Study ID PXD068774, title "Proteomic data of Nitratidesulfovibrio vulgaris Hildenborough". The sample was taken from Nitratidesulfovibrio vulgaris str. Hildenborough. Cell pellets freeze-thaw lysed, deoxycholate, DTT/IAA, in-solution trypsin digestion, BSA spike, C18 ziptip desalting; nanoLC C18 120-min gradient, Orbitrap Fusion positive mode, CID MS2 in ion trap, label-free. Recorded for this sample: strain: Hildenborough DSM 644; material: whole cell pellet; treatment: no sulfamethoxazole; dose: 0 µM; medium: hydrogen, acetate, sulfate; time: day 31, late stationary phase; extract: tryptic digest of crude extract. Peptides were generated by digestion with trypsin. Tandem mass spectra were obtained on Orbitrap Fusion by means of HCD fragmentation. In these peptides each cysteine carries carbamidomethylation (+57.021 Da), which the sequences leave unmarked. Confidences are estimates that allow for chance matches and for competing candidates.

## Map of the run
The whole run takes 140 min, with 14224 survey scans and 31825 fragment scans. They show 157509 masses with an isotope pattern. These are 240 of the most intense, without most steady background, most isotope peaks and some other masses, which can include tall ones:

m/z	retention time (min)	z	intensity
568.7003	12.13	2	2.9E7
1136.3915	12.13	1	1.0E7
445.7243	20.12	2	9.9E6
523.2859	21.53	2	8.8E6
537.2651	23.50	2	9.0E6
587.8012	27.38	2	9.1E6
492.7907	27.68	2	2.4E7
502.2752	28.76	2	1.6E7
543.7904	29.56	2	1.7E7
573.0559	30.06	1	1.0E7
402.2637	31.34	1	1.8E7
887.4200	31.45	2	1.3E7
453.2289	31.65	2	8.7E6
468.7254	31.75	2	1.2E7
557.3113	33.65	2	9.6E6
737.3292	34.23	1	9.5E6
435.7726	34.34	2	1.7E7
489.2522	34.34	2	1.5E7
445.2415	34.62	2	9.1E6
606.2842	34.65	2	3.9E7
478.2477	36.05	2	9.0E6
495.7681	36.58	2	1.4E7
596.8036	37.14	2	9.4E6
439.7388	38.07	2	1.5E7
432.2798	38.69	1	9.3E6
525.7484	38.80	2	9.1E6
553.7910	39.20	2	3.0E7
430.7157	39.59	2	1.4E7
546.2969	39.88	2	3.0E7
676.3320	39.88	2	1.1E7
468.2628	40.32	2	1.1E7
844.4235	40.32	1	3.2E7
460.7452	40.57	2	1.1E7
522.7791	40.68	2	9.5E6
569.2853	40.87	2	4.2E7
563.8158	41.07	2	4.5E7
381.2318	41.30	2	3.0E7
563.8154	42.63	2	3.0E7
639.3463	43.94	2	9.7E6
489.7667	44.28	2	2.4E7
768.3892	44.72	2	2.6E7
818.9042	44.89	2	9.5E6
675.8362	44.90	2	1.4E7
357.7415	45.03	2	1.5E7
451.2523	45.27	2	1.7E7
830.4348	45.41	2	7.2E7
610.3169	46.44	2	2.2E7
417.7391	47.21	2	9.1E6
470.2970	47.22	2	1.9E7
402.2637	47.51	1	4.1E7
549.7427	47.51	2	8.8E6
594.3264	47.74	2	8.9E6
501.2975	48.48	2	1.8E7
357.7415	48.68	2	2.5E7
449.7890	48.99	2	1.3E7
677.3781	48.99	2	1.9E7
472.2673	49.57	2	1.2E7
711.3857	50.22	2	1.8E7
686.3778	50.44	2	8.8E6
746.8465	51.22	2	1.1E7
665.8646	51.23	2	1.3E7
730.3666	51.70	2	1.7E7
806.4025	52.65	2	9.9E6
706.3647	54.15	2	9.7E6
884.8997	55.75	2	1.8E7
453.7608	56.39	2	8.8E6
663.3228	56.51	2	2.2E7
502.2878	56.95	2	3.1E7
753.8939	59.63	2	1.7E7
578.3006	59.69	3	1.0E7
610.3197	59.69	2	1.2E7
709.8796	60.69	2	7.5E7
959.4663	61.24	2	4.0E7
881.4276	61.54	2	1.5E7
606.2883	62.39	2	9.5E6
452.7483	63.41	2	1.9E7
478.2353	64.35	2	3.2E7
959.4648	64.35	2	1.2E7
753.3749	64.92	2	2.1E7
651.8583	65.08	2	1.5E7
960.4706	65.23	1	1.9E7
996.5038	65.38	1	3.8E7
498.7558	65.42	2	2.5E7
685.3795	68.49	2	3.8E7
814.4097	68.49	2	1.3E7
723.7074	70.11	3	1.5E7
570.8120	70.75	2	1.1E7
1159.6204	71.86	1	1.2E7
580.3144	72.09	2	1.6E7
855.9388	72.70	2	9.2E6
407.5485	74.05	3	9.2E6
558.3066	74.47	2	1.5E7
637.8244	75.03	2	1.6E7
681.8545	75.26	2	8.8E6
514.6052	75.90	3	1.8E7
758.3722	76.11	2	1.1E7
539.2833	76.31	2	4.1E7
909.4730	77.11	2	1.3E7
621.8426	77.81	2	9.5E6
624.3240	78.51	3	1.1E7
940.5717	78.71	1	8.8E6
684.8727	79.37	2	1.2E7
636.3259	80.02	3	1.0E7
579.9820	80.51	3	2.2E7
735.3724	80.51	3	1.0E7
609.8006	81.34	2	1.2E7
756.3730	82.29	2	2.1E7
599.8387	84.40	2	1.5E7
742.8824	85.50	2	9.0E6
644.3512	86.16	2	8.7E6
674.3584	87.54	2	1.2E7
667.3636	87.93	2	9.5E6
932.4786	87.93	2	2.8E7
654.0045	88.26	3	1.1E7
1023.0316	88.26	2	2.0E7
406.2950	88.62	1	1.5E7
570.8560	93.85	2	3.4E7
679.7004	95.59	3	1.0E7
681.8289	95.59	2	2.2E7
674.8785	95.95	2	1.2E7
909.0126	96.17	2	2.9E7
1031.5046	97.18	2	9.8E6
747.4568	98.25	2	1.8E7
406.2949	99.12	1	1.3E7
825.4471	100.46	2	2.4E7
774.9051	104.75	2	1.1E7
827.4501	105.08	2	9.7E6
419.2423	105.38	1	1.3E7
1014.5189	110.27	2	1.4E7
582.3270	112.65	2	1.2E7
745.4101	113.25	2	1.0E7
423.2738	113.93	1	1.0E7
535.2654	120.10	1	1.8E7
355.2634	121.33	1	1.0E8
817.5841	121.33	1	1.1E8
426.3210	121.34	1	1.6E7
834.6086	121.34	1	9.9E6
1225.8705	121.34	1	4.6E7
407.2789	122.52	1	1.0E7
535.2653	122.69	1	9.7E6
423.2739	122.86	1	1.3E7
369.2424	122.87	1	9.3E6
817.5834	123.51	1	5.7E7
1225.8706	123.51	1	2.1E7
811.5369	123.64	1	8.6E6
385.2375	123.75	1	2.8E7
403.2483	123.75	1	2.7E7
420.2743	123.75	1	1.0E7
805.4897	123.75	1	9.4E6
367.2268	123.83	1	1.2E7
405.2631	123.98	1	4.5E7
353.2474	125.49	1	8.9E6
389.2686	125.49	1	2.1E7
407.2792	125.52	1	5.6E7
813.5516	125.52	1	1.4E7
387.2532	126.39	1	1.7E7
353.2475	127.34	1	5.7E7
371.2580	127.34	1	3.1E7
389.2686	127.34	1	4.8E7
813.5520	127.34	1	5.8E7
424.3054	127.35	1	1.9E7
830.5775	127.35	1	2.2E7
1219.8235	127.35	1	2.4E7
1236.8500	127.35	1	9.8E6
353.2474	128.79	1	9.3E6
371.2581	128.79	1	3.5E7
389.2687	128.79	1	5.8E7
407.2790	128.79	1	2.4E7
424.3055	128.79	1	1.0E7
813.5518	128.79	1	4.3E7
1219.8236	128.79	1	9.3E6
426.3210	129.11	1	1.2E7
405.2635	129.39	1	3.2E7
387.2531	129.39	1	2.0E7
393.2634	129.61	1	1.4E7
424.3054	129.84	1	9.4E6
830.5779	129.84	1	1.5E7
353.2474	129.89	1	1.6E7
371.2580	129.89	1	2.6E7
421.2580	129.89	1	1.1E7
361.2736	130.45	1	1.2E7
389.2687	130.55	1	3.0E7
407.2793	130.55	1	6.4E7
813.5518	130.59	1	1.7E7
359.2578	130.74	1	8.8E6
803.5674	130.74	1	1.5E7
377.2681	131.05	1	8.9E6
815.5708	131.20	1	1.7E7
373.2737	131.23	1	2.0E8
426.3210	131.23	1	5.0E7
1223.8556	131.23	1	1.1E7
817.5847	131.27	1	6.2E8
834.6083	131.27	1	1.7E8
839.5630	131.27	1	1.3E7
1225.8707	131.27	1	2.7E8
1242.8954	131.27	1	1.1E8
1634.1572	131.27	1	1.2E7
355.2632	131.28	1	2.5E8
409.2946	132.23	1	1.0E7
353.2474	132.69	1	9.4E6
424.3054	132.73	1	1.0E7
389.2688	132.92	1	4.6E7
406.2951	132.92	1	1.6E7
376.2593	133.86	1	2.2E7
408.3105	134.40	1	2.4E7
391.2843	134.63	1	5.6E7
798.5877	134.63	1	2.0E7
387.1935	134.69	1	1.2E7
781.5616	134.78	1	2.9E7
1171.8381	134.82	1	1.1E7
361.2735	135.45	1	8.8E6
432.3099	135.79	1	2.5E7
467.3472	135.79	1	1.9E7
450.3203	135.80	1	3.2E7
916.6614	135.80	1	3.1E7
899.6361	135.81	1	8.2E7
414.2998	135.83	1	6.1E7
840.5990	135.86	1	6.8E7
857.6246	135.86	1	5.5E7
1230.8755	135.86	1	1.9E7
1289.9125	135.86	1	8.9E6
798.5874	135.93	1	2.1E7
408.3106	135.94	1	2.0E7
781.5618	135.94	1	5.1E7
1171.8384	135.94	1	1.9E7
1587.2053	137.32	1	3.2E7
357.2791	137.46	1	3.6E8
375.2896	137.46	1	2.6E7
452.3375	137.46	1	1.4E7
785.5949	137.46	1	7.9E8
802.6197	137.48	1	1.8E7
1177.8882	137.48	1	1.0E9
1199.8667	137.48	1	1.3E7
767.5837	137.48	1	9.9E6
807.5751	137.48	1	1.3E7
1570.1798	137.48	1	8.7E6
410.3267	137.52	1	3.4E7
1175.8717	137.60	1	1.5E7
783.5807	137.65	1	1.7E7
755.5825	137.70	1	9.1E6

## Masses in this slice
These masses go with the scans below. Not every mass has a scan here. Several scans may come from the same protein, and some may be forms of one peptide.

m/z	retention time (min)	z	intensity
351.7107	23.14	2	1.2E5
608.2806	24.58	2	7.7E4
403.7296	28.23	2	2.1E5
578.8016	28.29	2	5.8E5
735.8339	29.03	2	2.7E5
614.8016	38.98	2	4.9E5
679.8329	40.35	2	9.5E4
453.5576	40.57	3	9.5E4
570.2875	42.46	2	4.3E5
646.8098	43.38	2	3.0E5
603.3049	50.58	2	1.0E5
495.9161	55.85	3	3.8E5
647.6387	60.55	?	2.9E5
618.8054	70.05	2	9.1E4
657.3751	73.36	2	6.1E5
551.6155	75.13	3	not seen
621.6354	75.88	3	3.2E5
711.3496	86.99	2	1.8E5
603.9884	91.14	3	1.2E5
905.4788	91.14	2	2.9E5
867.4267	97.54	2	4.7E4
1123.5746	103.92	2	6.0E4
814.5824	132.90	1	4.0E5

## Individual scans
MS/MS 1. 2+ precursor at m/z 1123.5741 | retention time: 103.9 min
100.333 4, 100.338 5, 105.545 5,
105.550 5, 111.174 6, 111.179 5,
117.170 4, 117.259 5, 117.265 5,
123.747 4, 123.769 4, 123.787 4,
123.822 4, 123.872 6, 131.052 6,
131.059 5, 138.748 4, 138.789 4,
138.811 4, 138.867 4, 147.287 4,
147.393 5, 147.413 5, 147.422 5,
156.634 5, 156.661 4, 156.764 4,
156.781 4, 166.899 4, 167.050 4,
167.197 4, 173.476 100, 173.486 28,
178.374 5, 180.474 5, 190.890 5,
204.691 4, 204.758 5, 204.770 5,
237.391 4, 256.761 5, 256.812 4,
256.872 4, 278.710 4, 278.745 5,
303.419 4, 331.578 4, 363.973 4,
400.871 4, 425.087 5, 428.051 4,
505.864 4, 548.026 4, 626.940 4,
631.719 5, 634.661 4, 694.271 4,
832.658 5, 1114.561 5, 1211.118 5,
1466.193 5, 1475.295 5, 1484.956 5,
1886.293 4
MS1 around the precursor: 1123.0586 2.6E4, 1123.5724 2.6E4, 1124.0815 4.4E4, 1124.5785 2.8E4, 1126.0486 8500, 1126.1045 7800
Peptide call: no confident match

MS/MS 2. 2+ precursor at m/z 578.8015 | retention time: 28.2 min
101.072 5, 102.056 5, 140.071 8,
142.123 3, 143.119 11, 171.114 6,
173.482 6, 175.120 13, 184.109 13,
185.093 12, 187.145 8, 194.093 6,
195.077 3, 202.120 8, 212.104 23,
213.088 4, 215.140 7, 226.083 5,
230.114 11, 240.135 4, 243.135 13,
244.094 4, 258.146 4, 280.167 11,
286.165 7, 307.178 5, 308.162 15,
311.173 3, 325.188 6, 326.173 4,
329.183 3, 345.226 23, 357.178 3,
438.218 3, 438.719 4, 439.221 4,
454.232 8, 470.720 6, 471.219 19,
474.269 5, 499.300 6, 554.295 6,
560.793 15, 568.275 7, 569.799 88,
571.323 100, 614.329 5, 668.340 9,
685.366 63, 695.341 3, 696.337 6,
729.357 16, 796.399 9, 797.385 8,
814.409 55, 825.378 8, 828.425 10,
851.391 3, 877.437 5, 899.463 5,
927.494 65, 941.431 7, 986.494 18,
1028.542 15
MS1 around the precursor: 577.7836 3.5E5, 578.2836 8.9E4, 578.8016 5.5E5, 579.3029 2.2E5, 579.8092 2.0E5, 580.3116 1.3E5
Peptide call: QTLENPEGIR 0.99
Annotation:
y(1)+: 175.120
y(3)+: 345.226
y(4)+: 474.269
y(5)+: 571.323
y(5)++: 286.165
y(6)+: 685.366
y(7)+: 814.409
y(8)+: 927.494
y(9)+: 1028.542
b(2)+: 230.114
y(5)-NH3+: 554.295
y(6)-NH3+: 668.340
y(7)-H2O+: 796.399
y(7)-NH3+: 797.385
b(2)-H2O+: 212.104
b(2)-NH3+: 213.088
b(3)-H2O+: 325.188
b(3)-NH3+: 326.173
b(4)-H2O+: 454.232
b(5)-H2O+: 568.275
b(8)-H2O+: 851.391
a(1)+: 101.072
a(2)+: 202.120
parent-H2O++: 569.799
int(GI-CO): 143.119
int(GI): 171.114
int(TL-CO): 187.145
int(TL): 215.140
int(EN-H2O): 226.083
int(LE): 243.135
int(EN): 244.094
int(LEN): 357.178
imm(E): 102.056

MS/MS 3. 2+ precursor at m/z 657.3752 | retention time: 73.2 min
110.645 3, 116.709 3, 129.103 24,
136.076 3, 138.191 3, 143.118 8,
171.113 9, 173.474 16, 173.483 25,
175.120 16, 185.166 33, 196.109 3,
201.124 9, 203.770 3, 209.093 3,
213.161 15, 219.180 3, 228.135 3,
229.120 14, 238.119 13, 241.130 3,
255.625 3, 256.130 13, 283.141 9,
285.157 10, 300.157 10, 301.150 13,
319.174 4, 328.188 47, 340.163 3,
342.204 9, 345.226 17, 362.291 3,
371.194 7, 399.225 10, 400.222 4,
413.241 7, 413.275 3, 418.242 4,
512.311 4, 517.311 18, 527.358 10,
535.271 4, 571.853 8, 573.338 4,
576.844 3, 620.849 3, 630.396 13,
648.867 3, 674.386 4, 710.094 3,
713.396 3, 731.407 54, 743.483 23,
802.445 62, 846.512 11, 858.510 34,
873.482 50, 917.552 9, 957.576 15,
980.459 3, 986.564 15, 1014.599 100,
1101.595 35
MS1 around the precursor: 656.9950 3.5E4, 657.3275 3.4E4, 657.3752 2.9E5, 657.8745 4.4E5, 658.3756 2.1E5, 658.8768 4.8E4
Peptide call: VLDLAAGTLDVAR 0.99
Annotation:
y(1)+: 175.120
y(3)+: 345.226
y(5)+: 573.338
y(6)+: 674.386
y(7)+: 731.407
y(8)+: 802.445
y(9)+: 873.482
y(10)+: 986.564
y(11)+: 1101.595
b(2)+: 213.161
b(3)+: 328.188
b(5)+: 512.311
y(7)-H2O+: 713.396
a(2)+: 185.166
parent-NH3++: 648.867
int(VA-CO): 143.118
int(VA): 171.113
int(LD-CO): 201.124
int(LD): 229.120
int(DLA): 300.157
int(AAGT): 301.150
int(LDL): 342.204
int(DLAA): 371.194
int(LDVA): 399.225
int(LDLA): 413.241

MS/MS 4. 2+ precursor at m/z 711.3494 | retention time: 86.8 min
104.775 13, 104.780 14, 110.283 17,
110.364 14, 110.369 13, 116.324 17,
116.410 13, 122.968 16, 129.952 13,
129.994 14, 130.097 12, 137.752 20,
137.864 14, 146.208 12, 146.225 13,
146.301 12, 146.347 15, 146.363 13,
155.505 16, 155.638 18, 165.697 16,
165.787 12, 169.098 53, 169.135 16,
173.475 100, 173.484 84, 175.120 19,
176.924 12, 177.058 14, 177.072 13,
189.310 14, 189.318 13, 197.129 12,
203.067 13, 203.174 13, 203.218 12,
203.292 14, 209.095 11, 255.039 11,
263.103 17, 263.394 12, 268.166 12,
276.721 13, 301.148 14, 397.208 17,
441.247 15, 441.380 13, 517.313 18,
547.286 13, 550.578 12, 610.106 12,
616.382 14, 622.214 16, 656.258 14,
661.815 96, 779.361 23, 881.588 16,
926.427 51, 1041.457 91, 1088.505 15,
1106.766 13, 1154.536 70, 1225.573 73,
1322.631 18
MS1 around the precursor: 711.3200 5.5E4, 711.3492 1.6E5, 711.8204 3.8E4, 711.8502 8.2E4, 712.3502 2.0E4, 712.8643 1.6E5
Peptide call: VPALDFCEAMLR 0.99
Annotation:
y(1)+: 175.120
y(6)+: 779.361
y(7)+: 926.427
y(8)+: 1041.457
y(9)+: 1154.536
y(10)+: 1225.573
y(11)+: 1322.631
y(11)++: 661.815
b(2)+: 197.129
b(3)+: 268.166
a(2)+: 169.135
int(PALD): 397.208

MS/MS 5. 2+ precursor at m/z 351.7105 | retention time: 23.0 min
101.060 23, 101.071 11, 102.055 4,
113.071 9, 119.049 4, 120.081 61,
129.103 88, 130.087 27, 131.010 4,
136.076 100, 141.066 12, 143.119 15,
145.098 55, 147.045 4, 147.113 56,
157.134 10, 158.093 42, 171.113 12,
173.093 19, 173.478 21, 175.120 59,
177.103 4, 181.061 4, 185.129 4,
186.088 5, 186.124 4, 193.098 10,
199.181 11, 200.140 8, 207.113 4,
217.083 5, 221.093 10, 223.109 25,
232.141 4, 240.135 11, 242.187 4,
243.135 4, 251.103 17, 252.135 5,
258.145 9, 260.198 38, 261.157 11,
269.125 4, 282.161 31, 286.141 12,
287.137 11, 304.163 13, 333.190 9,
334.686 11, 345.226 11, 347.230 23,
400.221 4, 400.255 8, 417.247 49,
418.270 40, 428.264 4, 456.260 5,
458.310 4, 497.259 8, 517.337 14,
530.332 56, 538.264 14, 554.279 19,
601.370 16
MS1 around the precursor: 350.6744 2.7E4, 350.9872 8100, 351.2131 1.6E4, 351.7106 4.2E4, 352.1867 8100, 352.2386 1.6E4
Peptide call: NAVASLK 0.99
Annotation:
y(1)+: 147.113
y(2)+: 260.198
y(3)+: 347.230
y(4)+: 418.270
y(5)+: 517.337
b(2)+: 186.088
y(1)-H2O+: 129.103
y(1)-NH3+: 130.087
y(2)-H2O+: 242.187
y(4)-H2O+: 400.255
a(2)+: 158.093
int(VAS-H2O): 240.135
int(VAS): 258.145

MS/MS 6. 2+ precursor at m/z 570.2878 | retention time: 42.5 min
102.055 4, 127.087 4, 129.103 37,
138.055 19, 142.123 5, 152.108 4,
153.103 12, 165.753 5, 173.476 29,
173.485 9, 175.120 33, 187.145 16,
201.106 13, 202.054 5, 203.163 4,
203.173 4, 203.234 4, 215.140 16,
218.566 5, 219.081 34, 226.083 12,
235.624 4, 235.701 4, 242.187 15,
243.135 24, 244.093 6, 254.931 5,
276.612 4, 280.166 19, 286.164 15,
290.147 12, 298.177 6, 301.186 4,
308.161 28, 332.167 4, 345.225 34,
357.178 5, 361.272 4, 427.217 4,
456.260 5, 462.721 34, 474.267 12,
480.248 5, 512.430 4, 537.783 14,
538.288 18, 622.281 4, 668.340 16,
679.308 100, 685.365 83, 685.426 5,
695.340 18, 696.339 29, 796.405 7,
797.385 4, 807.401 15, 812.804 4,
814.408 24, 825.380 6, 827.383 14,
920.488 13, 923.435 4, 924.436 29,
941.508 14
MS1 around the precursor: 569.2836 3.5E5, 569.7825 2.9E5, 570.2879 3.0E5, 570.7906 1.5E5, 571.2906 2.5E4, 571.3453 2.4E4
Relative to scan 2, the neutral mass is about 17.03 Da lighter. Shared peaks include scan 2's y(1)+, y(3)+, y(4)+, y(5)++, y(6)+ and y(7)+.
Peptide call: [Gln->pyro-Glu]-QTLENPEGIR 0.99
Annotation:
y(1)+: 175.120
y(3)+: 345.225
y(4)+: 474.267
y(5)++: 286.164
y(6)+: 685.365
y(7)+: 814.408
y(4)-H2O+: 456.260
y(6)-NH3+: 668.340
y(7)-H2O+: 796.405
y(7)-NH3+: 797.385
b(3)-H2O+: 308.161
a(3)+: 298.177
int(LEN): 357.178
imm(E): 102.055

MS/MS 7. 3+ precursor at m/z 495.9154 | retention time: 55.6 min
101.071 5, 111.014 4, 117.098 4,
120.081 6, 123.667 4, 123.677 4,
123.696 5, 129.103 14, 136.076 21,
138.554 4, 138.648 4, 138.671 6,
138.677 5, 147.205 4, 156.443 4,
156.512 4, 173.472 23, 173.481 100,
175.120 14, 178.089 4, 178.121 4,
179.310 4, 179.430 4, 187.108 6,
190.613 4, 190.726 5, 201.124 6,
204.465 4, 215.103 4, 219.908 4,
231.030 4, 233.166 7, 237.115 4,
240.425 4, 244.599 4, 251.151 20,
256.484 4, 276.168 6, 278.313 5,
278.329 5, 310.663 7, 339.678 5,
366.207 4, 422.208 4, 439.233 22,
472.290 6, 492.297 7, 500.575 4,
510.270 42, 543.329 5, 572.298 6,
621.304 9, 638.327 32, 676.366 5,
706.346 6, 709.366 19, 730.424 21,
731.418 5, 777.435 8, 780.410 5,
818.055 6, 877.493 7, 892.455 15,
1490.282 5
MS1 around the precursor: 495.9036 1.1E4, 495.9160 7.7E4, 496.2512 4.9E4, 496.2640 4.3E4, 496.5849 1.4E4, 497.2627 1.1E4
Peptide call: EKDYVAAAQAYTR 0.98
Annotation:
y(1)+: 175.120
y(2)+: 276.168
y(3)+: 439.233
y(4)+: 510.270
y(5)+: 638.327
y(6)+: 709.366
y(7)+: 780.410
b(6)+: 706.346
y(3)-NH3+: 422.208
y(5)-NH3+: 621.304
y(5)-H2O++: 310.663
imm(Q): 101.071
imm(Y): 136.076

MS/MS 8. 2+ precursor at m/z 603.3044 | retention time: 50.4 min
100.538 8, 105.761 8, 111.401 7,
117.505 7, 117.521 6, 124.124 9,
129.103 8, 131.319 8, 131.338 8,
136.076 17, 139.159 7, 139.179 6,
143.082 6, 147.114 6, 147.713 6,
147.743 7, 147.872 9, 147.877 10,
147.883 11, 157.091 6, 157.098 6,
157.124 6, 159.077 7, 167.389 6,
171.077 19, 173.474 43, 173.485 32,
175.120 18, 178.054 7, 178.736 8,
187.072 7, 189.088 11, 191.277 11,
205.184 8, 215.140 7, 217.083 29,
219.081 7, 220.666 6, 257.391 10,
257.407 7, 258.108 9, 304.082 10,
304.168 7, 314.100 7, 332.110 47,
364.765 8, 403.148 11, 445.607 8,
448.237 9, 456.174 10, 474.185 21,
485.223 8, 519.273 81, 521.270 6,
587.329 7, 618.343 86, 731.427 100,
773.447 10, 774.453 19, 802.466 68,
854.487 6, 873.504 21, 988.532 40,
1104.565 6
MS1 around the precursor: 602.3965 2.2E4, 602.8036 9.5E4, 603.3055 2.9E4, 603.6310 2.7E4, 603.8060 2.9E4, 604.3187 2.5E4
Peptide call: unidentified
Some peaks fit a peptide that may have been co-isolated: TDDAALVACLR [z=2] - y(1)+ 175.120, b(2)+ 217.083, b(3)+ 332.110, b(4)+ 403.148, y(3)+ 448.237, b(5)+ 474.185, y(4)+ 519.273, y(5)+ 618.343, y(6)+ 731.427, y(7)+ 802.466, y(8)+ 873.504

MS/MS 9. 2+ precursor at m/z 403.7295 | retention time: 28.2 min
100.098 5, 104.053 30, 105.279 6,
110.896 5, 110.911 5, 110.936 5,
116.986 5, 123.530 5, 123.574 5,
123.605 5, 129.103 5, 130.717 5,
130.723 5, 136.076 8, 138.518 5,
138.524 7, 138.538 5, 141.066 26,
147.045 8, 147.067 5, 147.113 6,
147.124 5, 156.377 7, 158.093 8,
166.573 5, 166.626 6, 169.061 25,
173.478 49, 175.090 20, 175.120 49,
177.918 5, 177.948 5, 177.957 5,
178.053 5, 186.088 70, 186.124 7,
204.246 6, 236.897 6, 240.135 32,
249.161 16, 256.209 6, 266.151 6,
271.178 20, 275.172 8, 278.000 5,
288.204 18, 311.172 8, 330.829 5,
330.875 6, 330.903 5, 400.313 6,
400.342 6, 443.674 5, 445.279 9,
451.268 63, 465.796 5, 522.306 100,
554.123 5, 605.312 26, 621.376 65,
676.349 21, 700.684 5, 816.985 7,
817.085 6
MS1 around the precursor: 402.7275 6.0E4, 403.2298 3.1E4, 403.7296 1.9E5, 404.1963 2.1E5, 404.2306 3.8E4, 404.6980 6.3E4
Peptide call: ANVAYLR 0.99
Annotation:
y(1)+: 175.120
y(2)+: 288.204
y(3)+: 451.268
y(4)+: 522.306
y(5)+: 621.376
b(2)+: 186.088
y(2)-NH3+: 271.178
b(2)-NH3+: 169.061
a(2)+: 158.093
imm(Y): 136.076

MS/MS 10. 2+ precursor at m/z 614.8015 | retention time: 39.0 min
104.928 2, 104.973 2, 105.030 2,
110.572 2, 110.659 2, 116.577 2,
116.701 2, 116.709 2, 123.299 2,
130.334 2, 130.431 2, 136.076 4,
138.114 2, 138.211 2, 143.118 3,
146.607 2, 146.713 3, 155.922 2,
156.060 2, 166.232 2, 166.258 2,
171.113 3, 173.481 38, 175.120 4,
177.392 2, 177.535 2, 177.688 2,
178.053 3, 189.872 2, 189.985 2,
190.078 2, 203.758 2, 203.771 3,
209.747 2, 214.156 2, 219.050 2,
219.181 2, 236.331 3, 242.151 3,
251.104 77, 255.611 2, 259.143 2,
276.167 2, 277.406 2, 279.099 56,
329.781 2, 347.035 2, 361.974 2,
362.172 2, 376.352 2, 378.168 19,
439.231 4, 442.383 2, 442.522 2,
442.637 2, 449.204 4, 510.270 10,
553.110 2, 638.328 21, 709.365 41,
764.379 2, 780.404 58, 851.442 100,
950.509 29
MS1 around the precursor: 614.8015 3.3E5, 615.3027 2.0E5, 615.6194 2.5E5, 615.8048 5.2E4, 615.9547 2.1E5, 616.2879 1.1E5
Compared with scan 7, this peptide measures about 257.14 Da lighter. Shared peaks include scan 7's y(1)+, y(2)+, y(3)+, y(4)+, y(5)+, y(6)+ and y(7)+. Shifted by that mass: scan 7's b(6)+ to 449.204 (b(4)+ here).
Peptide call: DYVAAAQAYTR 0.99
Annotation:
y(1)+: 175.120
y(2)+: 276.167
y(3)+: 439.231
y(4)+: 510.270
y(5)+: 638.328
y(6)+: 709.365
y(7)+: 780.404
y(8)+: 851.442
y(9)+: 950.509
b(2)+: 279.099
b(3)+: 378.168
b(4)+: 449.204
y(2)-NH3+: 259.143
a(2)+: 251.104
int(VA-CO): 143.118
int(VA): 171.113
int(VAA): 242.151
imm(Y): 136.076

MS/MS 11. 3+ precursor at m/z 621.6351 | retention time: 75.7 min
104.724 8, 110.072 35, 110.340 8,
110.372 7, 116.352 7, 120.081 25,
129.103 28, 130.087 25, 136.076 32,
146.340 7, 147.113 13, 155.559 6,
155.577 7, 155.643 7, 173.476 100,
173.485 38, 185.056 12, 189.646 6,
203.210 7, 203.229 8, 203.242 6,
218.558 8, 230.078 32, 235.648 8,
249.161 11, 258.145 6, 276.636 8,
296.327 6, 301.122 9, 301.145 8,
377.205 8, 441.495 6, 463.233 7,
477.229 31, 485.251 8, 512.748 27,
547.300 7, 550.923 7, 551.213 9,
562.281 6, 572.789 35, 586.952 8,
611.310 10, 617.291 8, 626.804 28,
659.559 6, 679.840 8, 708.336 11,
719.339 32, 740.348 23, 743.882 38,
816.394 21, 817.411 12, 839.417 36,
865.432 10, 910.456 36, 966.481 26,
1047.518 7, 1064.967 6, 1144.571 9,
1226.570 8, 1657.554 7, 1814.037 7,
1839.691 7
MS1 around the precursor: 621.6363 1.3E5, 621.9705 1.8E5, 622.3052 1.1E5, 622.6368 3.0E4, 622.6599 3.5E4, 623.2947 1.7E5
Peptide call: DNFKDVPHAVEYATEK 0.99
Annotation:
y(1)+: 147.113
y(3)+: 377.205
y(5)+: 611.310
y(6)+: 740.348
y(7)+: 839.417
y(8)+: 910.456
y(9)+: 1047.518
y(10)+: 1144.571
y(10)++: 572.789
y(12)++: 679.840
y(13)++: 743.882
y(14)++: 817.411
b(2)+: 230.078
b(6)+: 719.339
b(7)+: 816.394
b(8)++: 477.229
b(9)++: 512.748
b(10)++: 562.281
b(11)++: 626.804
b(12)++: 708.336
y(1)-H2O+: 129.103
y(1)-NH3+: 130.087
y(2)-H2O+: 258.145
y(15)-H2O++: 865.432
imm(H): 110.072
imm(F): 120.081
imm(Y): 136.076

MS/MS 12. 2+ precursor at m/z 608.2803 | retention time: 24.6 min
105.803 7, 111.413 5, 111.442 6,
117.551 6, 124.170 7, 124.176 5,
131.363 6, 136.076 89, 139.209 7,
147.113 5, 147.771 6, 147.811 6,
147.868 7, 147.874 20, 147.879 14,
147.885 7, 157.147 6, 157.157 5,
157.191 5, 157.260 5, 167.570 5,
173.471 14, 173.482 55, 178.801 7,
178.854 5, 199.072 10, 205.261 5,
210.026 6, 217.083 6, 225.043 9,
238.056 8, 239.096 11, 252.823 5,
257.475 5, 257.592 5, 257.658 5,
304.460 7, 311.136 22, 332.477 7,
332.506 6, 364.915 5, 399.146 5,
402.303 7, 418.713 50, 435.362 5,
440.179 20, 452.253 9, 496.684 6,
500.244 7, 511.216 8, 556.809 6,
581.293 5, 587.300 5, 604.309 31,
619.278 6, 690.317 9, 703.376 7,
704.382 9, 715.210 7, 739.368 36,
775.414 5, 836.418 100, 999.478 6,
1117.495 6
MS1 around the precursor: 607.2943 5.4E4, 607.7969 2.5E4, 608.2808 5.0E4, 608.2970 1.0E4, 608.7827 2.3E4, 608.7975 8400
Peptide call: ESYPGTEYAAK 0.99
Annotation:
y(1)+: 147.113
y(4)+: 452.253
y(5)+: 581.293
y(7)+: 739.368
y(8)+: 836.418
y(8)++: 418.713
y(9)+: 999.478
y(9)++: 500.244
b(2)+: 217.083
b(2)-H2O+: 199.072
int(PGTEYA): 619.278
imm(Y): 136.076

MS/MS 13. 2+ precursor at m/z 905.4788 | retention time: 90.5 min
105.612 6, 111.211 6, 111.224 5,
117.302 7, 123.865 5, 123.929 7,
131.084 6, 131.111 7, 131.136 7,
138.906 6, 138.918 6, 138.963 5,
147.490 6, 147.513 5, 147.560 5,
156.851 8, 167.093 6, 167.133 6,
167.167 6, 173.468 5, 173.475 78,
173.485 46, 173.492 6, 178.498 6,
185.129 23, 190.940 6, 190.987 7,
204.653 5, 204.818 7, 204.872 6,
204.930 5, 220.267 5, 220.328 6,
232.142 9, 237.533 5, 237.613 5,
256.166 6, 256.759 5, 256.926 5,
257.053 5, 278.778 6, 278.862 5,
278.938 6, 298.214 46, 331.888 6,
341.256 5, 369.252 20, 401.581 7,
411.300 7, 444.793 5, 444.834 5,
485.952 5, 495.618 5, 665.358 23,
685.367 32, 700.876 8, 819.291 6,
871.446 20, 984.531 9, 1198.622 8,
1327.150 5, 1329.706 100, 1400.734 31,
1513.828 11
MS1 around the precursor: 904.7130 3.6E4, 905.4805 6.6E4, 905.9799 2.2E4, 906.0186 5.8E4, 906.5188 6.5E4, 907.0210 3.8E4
Peptide call: LVDGVQDVIWPAVADGR 0.90
Annotation:
y(2)+: 232.142
y(7)+: 685.367
y(8)+: 871.446
y(9)+: 984.531
y(11)+: 1198.622
Apparently also in the isolation window: ALIIAPEENTTLALSVR [z=2] - b(2)+ 185.129, b(3)+ 298.214, b(4)+ 411.300, y(12)+ 1329.706, y(14)+ 1513.828

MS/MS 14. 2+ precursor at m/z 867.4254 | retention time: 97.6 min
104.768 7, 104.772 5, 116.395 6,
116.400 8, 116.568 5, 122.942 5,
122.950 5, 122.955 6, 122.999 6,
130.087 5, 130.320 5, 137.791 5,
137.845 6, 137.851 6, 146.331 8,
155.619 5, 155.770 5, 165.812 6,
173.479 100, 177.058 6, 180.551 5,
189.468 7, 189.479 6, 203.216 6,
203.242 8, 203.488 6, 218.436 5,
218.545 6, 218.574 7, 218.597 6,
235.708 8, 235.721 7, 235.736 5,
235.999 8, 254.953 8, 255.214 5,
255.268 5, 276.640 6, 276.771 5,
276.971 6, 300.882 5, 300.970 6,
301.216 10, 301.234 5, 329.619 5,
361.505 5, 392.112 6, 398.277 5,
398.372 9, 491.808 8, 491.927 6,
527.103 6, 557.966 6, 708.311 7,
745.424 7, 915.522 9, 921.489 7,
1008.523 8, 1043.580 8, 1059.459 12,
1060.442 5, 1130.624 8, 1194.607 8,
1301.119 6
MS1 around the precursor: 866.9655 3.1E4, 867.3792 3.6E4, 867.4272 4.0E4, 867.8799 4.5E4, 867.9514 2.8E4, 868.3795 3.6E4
Peptide call: no confident match

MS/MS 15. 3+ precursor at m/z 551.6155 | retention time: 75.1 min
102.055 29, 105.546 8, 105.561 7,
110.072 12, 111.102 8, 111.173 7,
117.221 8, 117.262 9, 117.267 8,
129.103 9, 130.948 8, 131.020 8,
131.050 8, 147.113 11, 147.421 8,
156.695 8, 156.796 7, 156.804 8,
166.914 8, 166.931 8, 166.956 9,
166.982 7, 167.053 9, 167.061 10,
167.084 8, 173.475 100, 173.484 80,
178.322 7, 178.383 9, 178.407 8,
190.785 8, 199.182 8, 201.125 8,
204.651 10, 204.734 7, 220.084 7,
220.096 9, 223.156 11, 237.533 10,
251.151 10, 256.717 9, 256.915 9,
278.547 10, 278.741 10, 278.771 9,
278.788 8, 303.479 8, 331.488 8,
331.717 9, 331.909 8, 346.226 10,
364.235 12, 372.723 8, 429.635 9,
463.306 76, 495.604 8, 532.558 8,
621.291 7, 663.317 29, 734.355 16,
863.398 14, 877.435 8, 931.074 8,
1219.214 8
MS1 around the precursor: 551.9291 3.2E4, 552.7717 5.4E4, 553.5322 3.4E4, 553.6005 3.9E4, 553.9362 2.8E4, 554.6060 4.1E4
Peptide call: HILVPTEEACNELK 0.99
Annotation:
y(1)+: 147.113
y(5)+: 663.317
y(6)+: 734.355
y(7)+: 863.398
b(2)+: 251.151
b(3)+: 364.235
b(4)+: 463.306
y(1)-H2O+: 129.103
b(3)-H2O+: 346.226
a(2)+: 223.156
imm(E): 102.055
imm(H): 110.072

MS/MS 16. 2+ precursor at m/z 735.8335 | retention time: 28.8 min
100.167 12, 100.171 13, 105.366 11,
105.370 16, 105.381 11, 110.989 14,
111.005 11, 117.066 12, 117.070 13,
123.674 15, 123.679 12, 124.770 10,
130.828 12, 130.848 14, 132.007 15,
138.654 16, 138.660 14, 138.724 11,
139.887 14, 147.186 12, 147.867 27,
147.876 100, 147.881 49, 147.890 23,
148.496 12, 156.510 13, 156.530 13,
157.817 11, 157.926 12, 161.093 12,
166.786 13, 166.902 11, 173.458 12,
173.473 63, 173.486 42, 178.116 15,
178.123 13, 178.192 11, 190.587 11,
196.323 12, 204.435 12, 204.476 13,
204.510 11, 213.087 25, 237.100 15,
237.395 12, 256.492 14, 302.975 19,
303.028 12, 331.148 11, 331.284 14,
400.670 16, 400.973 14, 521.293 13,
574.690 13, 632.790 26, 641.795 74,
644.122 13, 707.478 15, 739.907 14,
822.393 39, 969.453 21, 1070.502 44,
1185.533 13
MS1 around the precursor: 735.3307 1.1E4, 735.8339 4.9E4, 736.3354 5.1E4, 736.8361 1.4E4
Peptide call: TSPDTFDADSVTSK 0.90
Annotation:
y(5)+: 521.293
y(8)+: 822.393
y(9)+: 969.453
y(10)+: 1070.502
y(11)+: 1185.533
y(12)++: 641.795
y(12)-H2O++: 632.790
a(2)+: 161.093

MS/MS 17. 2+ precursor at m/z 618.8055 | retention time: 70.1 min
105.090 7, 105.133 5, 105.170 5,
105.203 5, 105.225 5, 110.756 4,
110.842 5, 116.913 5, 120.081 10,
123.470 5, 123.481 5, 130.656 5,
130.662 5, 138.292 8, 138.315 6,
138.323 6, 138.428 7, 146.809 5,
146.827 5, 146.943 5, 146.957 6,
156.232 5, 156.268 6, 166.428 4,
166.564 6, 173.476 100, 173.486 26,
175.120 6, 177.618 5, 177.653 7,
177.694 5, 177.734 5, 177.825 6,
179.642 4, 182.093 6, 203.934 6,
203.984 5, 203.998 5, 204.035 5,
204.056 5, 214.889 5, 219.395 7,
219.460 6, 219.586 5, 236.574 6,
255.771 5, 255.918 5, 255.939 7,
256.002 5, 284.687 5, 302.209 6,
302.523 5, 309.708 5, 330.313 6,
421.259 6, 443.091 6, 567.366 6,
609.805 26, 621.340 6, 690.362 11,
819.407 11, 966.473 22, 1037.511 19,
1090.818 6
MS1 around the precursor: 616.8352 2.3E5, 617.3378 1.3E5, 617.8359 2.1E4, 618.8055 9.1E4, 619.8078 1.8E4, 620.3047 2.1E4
Peptide call: QAAFEELLCR 0.99
Annotation:
y(1)+: 175.120
y(5)+: 690.362
y(6)+: 819.407
y(7)+: 966.473
y(8)+: 1037.511
b(2)-H2O+: 182.093
parent-H2O++: 609.805
imm(F): 120.081

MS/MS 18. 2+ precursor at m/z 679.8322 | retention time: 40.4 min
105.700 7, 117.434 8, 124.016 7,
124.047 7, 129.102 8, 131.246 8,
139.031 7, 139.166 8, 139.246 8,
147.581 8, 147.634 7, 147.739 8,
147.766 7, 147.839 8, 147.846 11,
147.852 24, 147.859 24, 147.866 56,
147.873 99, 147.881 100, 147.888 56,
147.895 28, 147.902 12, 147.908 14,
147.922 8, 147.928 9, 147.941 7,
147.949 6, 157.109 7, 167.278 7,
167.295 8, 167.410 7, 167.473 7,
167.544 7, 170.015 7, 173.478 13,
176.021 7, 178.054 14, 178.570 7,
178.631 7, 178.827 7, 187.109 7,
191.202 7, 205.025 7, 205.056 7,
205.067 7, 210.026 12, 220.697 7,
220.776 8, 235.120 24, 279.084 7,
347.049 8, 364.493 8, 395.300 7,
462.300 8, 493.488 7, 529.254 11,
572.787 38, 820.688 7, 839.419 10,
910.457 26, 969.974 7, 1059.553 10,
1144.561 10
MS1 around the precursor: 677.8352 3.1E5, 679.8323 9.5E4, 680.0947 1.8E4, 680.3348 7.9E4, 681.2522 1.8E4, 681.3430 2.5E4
Compared with scan 11, this peptide measures about 504.23 Da lighter. The peaks in common include scan 11's y(7)+, y(8)+, y(10)+ and y(10)++.
Peptide call: DVPHAVEYATEK 0.90
Annotation:
y(7)+: 839.419
y(8)+: 910.457
y(10)+: 1144.561
y(10)++: 572.787
y(1)-H2O+: 129.102
a(2)+: 187.109

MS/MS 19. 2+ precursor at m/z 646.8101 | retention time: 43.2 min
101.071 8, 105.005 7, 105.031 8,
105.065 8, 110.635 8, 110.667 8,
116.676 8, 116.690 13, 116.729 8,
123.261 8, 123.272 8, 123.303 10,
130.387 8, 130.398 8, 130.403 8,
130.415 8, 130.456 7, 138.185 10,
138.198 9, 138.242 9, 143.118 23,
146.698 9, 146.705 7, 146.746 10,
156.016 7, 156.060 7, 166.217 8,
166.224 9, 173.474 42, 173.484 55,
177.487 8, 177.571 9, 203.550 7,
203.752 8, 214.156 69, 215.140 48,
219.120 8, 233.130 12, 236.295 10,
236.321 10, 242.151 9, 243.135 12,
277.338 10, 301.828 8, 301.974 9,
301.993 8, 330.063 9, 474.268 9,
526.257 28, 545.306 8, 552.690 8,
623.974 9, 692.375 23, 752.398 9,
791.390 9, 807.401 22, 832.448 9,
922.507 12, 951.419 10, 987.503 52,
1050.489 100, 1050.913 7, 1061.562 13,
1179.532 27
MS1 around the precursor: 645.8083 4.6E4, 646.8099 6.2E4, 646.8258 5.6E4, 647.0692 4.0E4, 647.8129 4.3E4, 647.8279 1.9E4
Peptide call: IEGGEDFAEVAR 0.99
Annotation:
y(4)+: 474.268
y(5)+: 545.306
y(6)+: 692.375
y(7)+: 807.401
y(10)+: 1050.489
y(11)+: 1179.532
b(2)+: 243.135
a(2)+: 215.140

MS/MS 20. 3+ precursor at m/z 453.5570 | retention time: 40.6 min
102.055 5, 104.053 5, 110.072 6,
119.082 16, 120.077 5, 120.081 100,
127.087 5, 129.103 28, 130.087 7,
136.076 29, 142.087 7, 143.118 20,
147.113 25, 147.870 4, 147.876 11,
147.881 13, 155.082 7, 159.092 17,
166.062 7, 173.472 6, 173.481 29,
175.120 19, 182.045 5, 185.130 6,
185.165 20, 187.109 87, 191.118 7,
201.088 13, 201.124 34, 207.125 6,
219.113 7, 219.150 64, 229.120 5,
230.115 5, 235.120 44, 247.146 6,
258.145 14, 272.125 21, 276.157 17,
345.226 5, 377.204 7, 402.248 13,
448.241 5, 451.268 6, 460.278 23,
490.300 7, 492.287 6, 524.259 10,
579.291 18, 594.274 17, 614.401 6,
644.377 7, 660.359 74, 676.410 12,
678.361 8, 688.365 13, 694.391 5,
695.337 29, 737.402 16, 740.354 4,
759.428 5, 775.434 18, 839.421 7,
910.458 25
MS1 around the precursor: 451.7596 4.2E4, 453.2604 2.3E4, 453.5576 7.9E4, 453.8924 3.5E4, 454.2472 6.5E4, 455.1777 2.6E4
Compared with scan 11, this peptide measures about 504.23 Da lighter. Shared peaks include that scan's y(1)+, y(3)+, y(6)+, y(7)+ and y(8)+.
Peptide call: DVPHAVEYATEK 0.99
Annotation:
y(1)+: 147.113
y(2)+: 276.157
y(3)+: 377.204
y(4)+: 448.241
y(6)+: 740.354
y(7)+: 839.421
y(8)+: 910.458
y(9)++: 524.259
y(1)-H2O+: 129.103
y(1)-NH3+: 130.087
y(2)-H2O+: 258.145
y(5)-NH3+: 594.274
a(2)+: 187.109
imm(E): 102.055
imm(H): 110.072
imm(Y): 136.076

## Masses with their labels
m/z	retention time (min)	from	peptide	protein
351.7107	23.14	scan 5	NAVASLK	DNA-binding response regulator (Q72FF5)
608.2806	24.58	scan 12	ESYPGTEYAAK	bamD
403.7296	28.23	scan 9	ANVAYLR	bamD
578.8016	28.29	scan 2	QTLENPEGIR	DNA-binding response regulator (Q72FF5)
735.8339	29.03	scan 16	TSPDTFDADSVTSK	ubiE
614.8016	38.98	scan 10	DYVAAAQAYTR	bamD
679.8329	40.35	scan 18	DVPHAVEYATEK	bamD
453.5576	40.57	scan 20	DVPHAVEYATEK	bamD
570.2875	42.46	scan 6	[Gln->pyro-Glu]-QTLENPEGIR	DNA-binding response regulator (Q72FF5)
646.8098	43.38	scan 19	IEGGEDFAEVAR	ppiC
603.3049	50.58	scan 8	no label	-
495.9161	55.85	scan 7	EKDYVAAAQAYTR	bamD
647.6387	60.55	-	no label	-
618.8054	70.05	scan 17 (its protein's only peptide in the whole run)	QAAFEELLCR	diguanylate cyclase (Q72EE2) (rests on one peptide)
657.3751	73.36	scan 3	VLDLAAGTLDVAR	ubiE
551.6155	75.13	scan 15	HILVPTEEACNELK	ppiC
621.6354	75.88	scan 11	DNFKDVPHAVEYATEK	bamD
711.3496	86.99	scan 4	VPALDFCEAMLR	ubiE
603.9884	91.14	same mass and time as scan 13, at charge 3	LVDGVQDVIWPAVADGR	ubiE
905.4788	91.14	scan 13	LVDGVQDVIWPAVADGR	ubiE
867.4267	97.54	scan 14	no label	-
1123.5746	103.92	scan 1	no label	-
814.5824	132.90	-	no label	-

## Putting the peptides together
- Scans 2, 5 and 6: 2 peptides of DNA-binding response regulator (DVU_0259, Q72FF5). These scans cover residues 94-100 and 114-123 of its 129 residues.
- Scans 3, 4, 13 and 16: 4 peptides of Demethylmenaquinone methyltransferase (ubiE, Q725J9). These scans cover residues 10-23, 75-87, 98-109 and 115-131 of its 258 residues.
- Scans 7, 9, 10, 11, 12, 18 and 20: 6 peptides of Outer membrane protein assembly factor BamD (bamD, Q72B03). These scans cover residues 66-78, 163-173 and 214-236 of its 260 residues.
- Scans 15 and 19: 2 peptides of Peptidyl-prolyl cis-trans isomerase C (ppiC, Q72C14). These scans cover residues 8-21 and 24-35 of its 94 residues.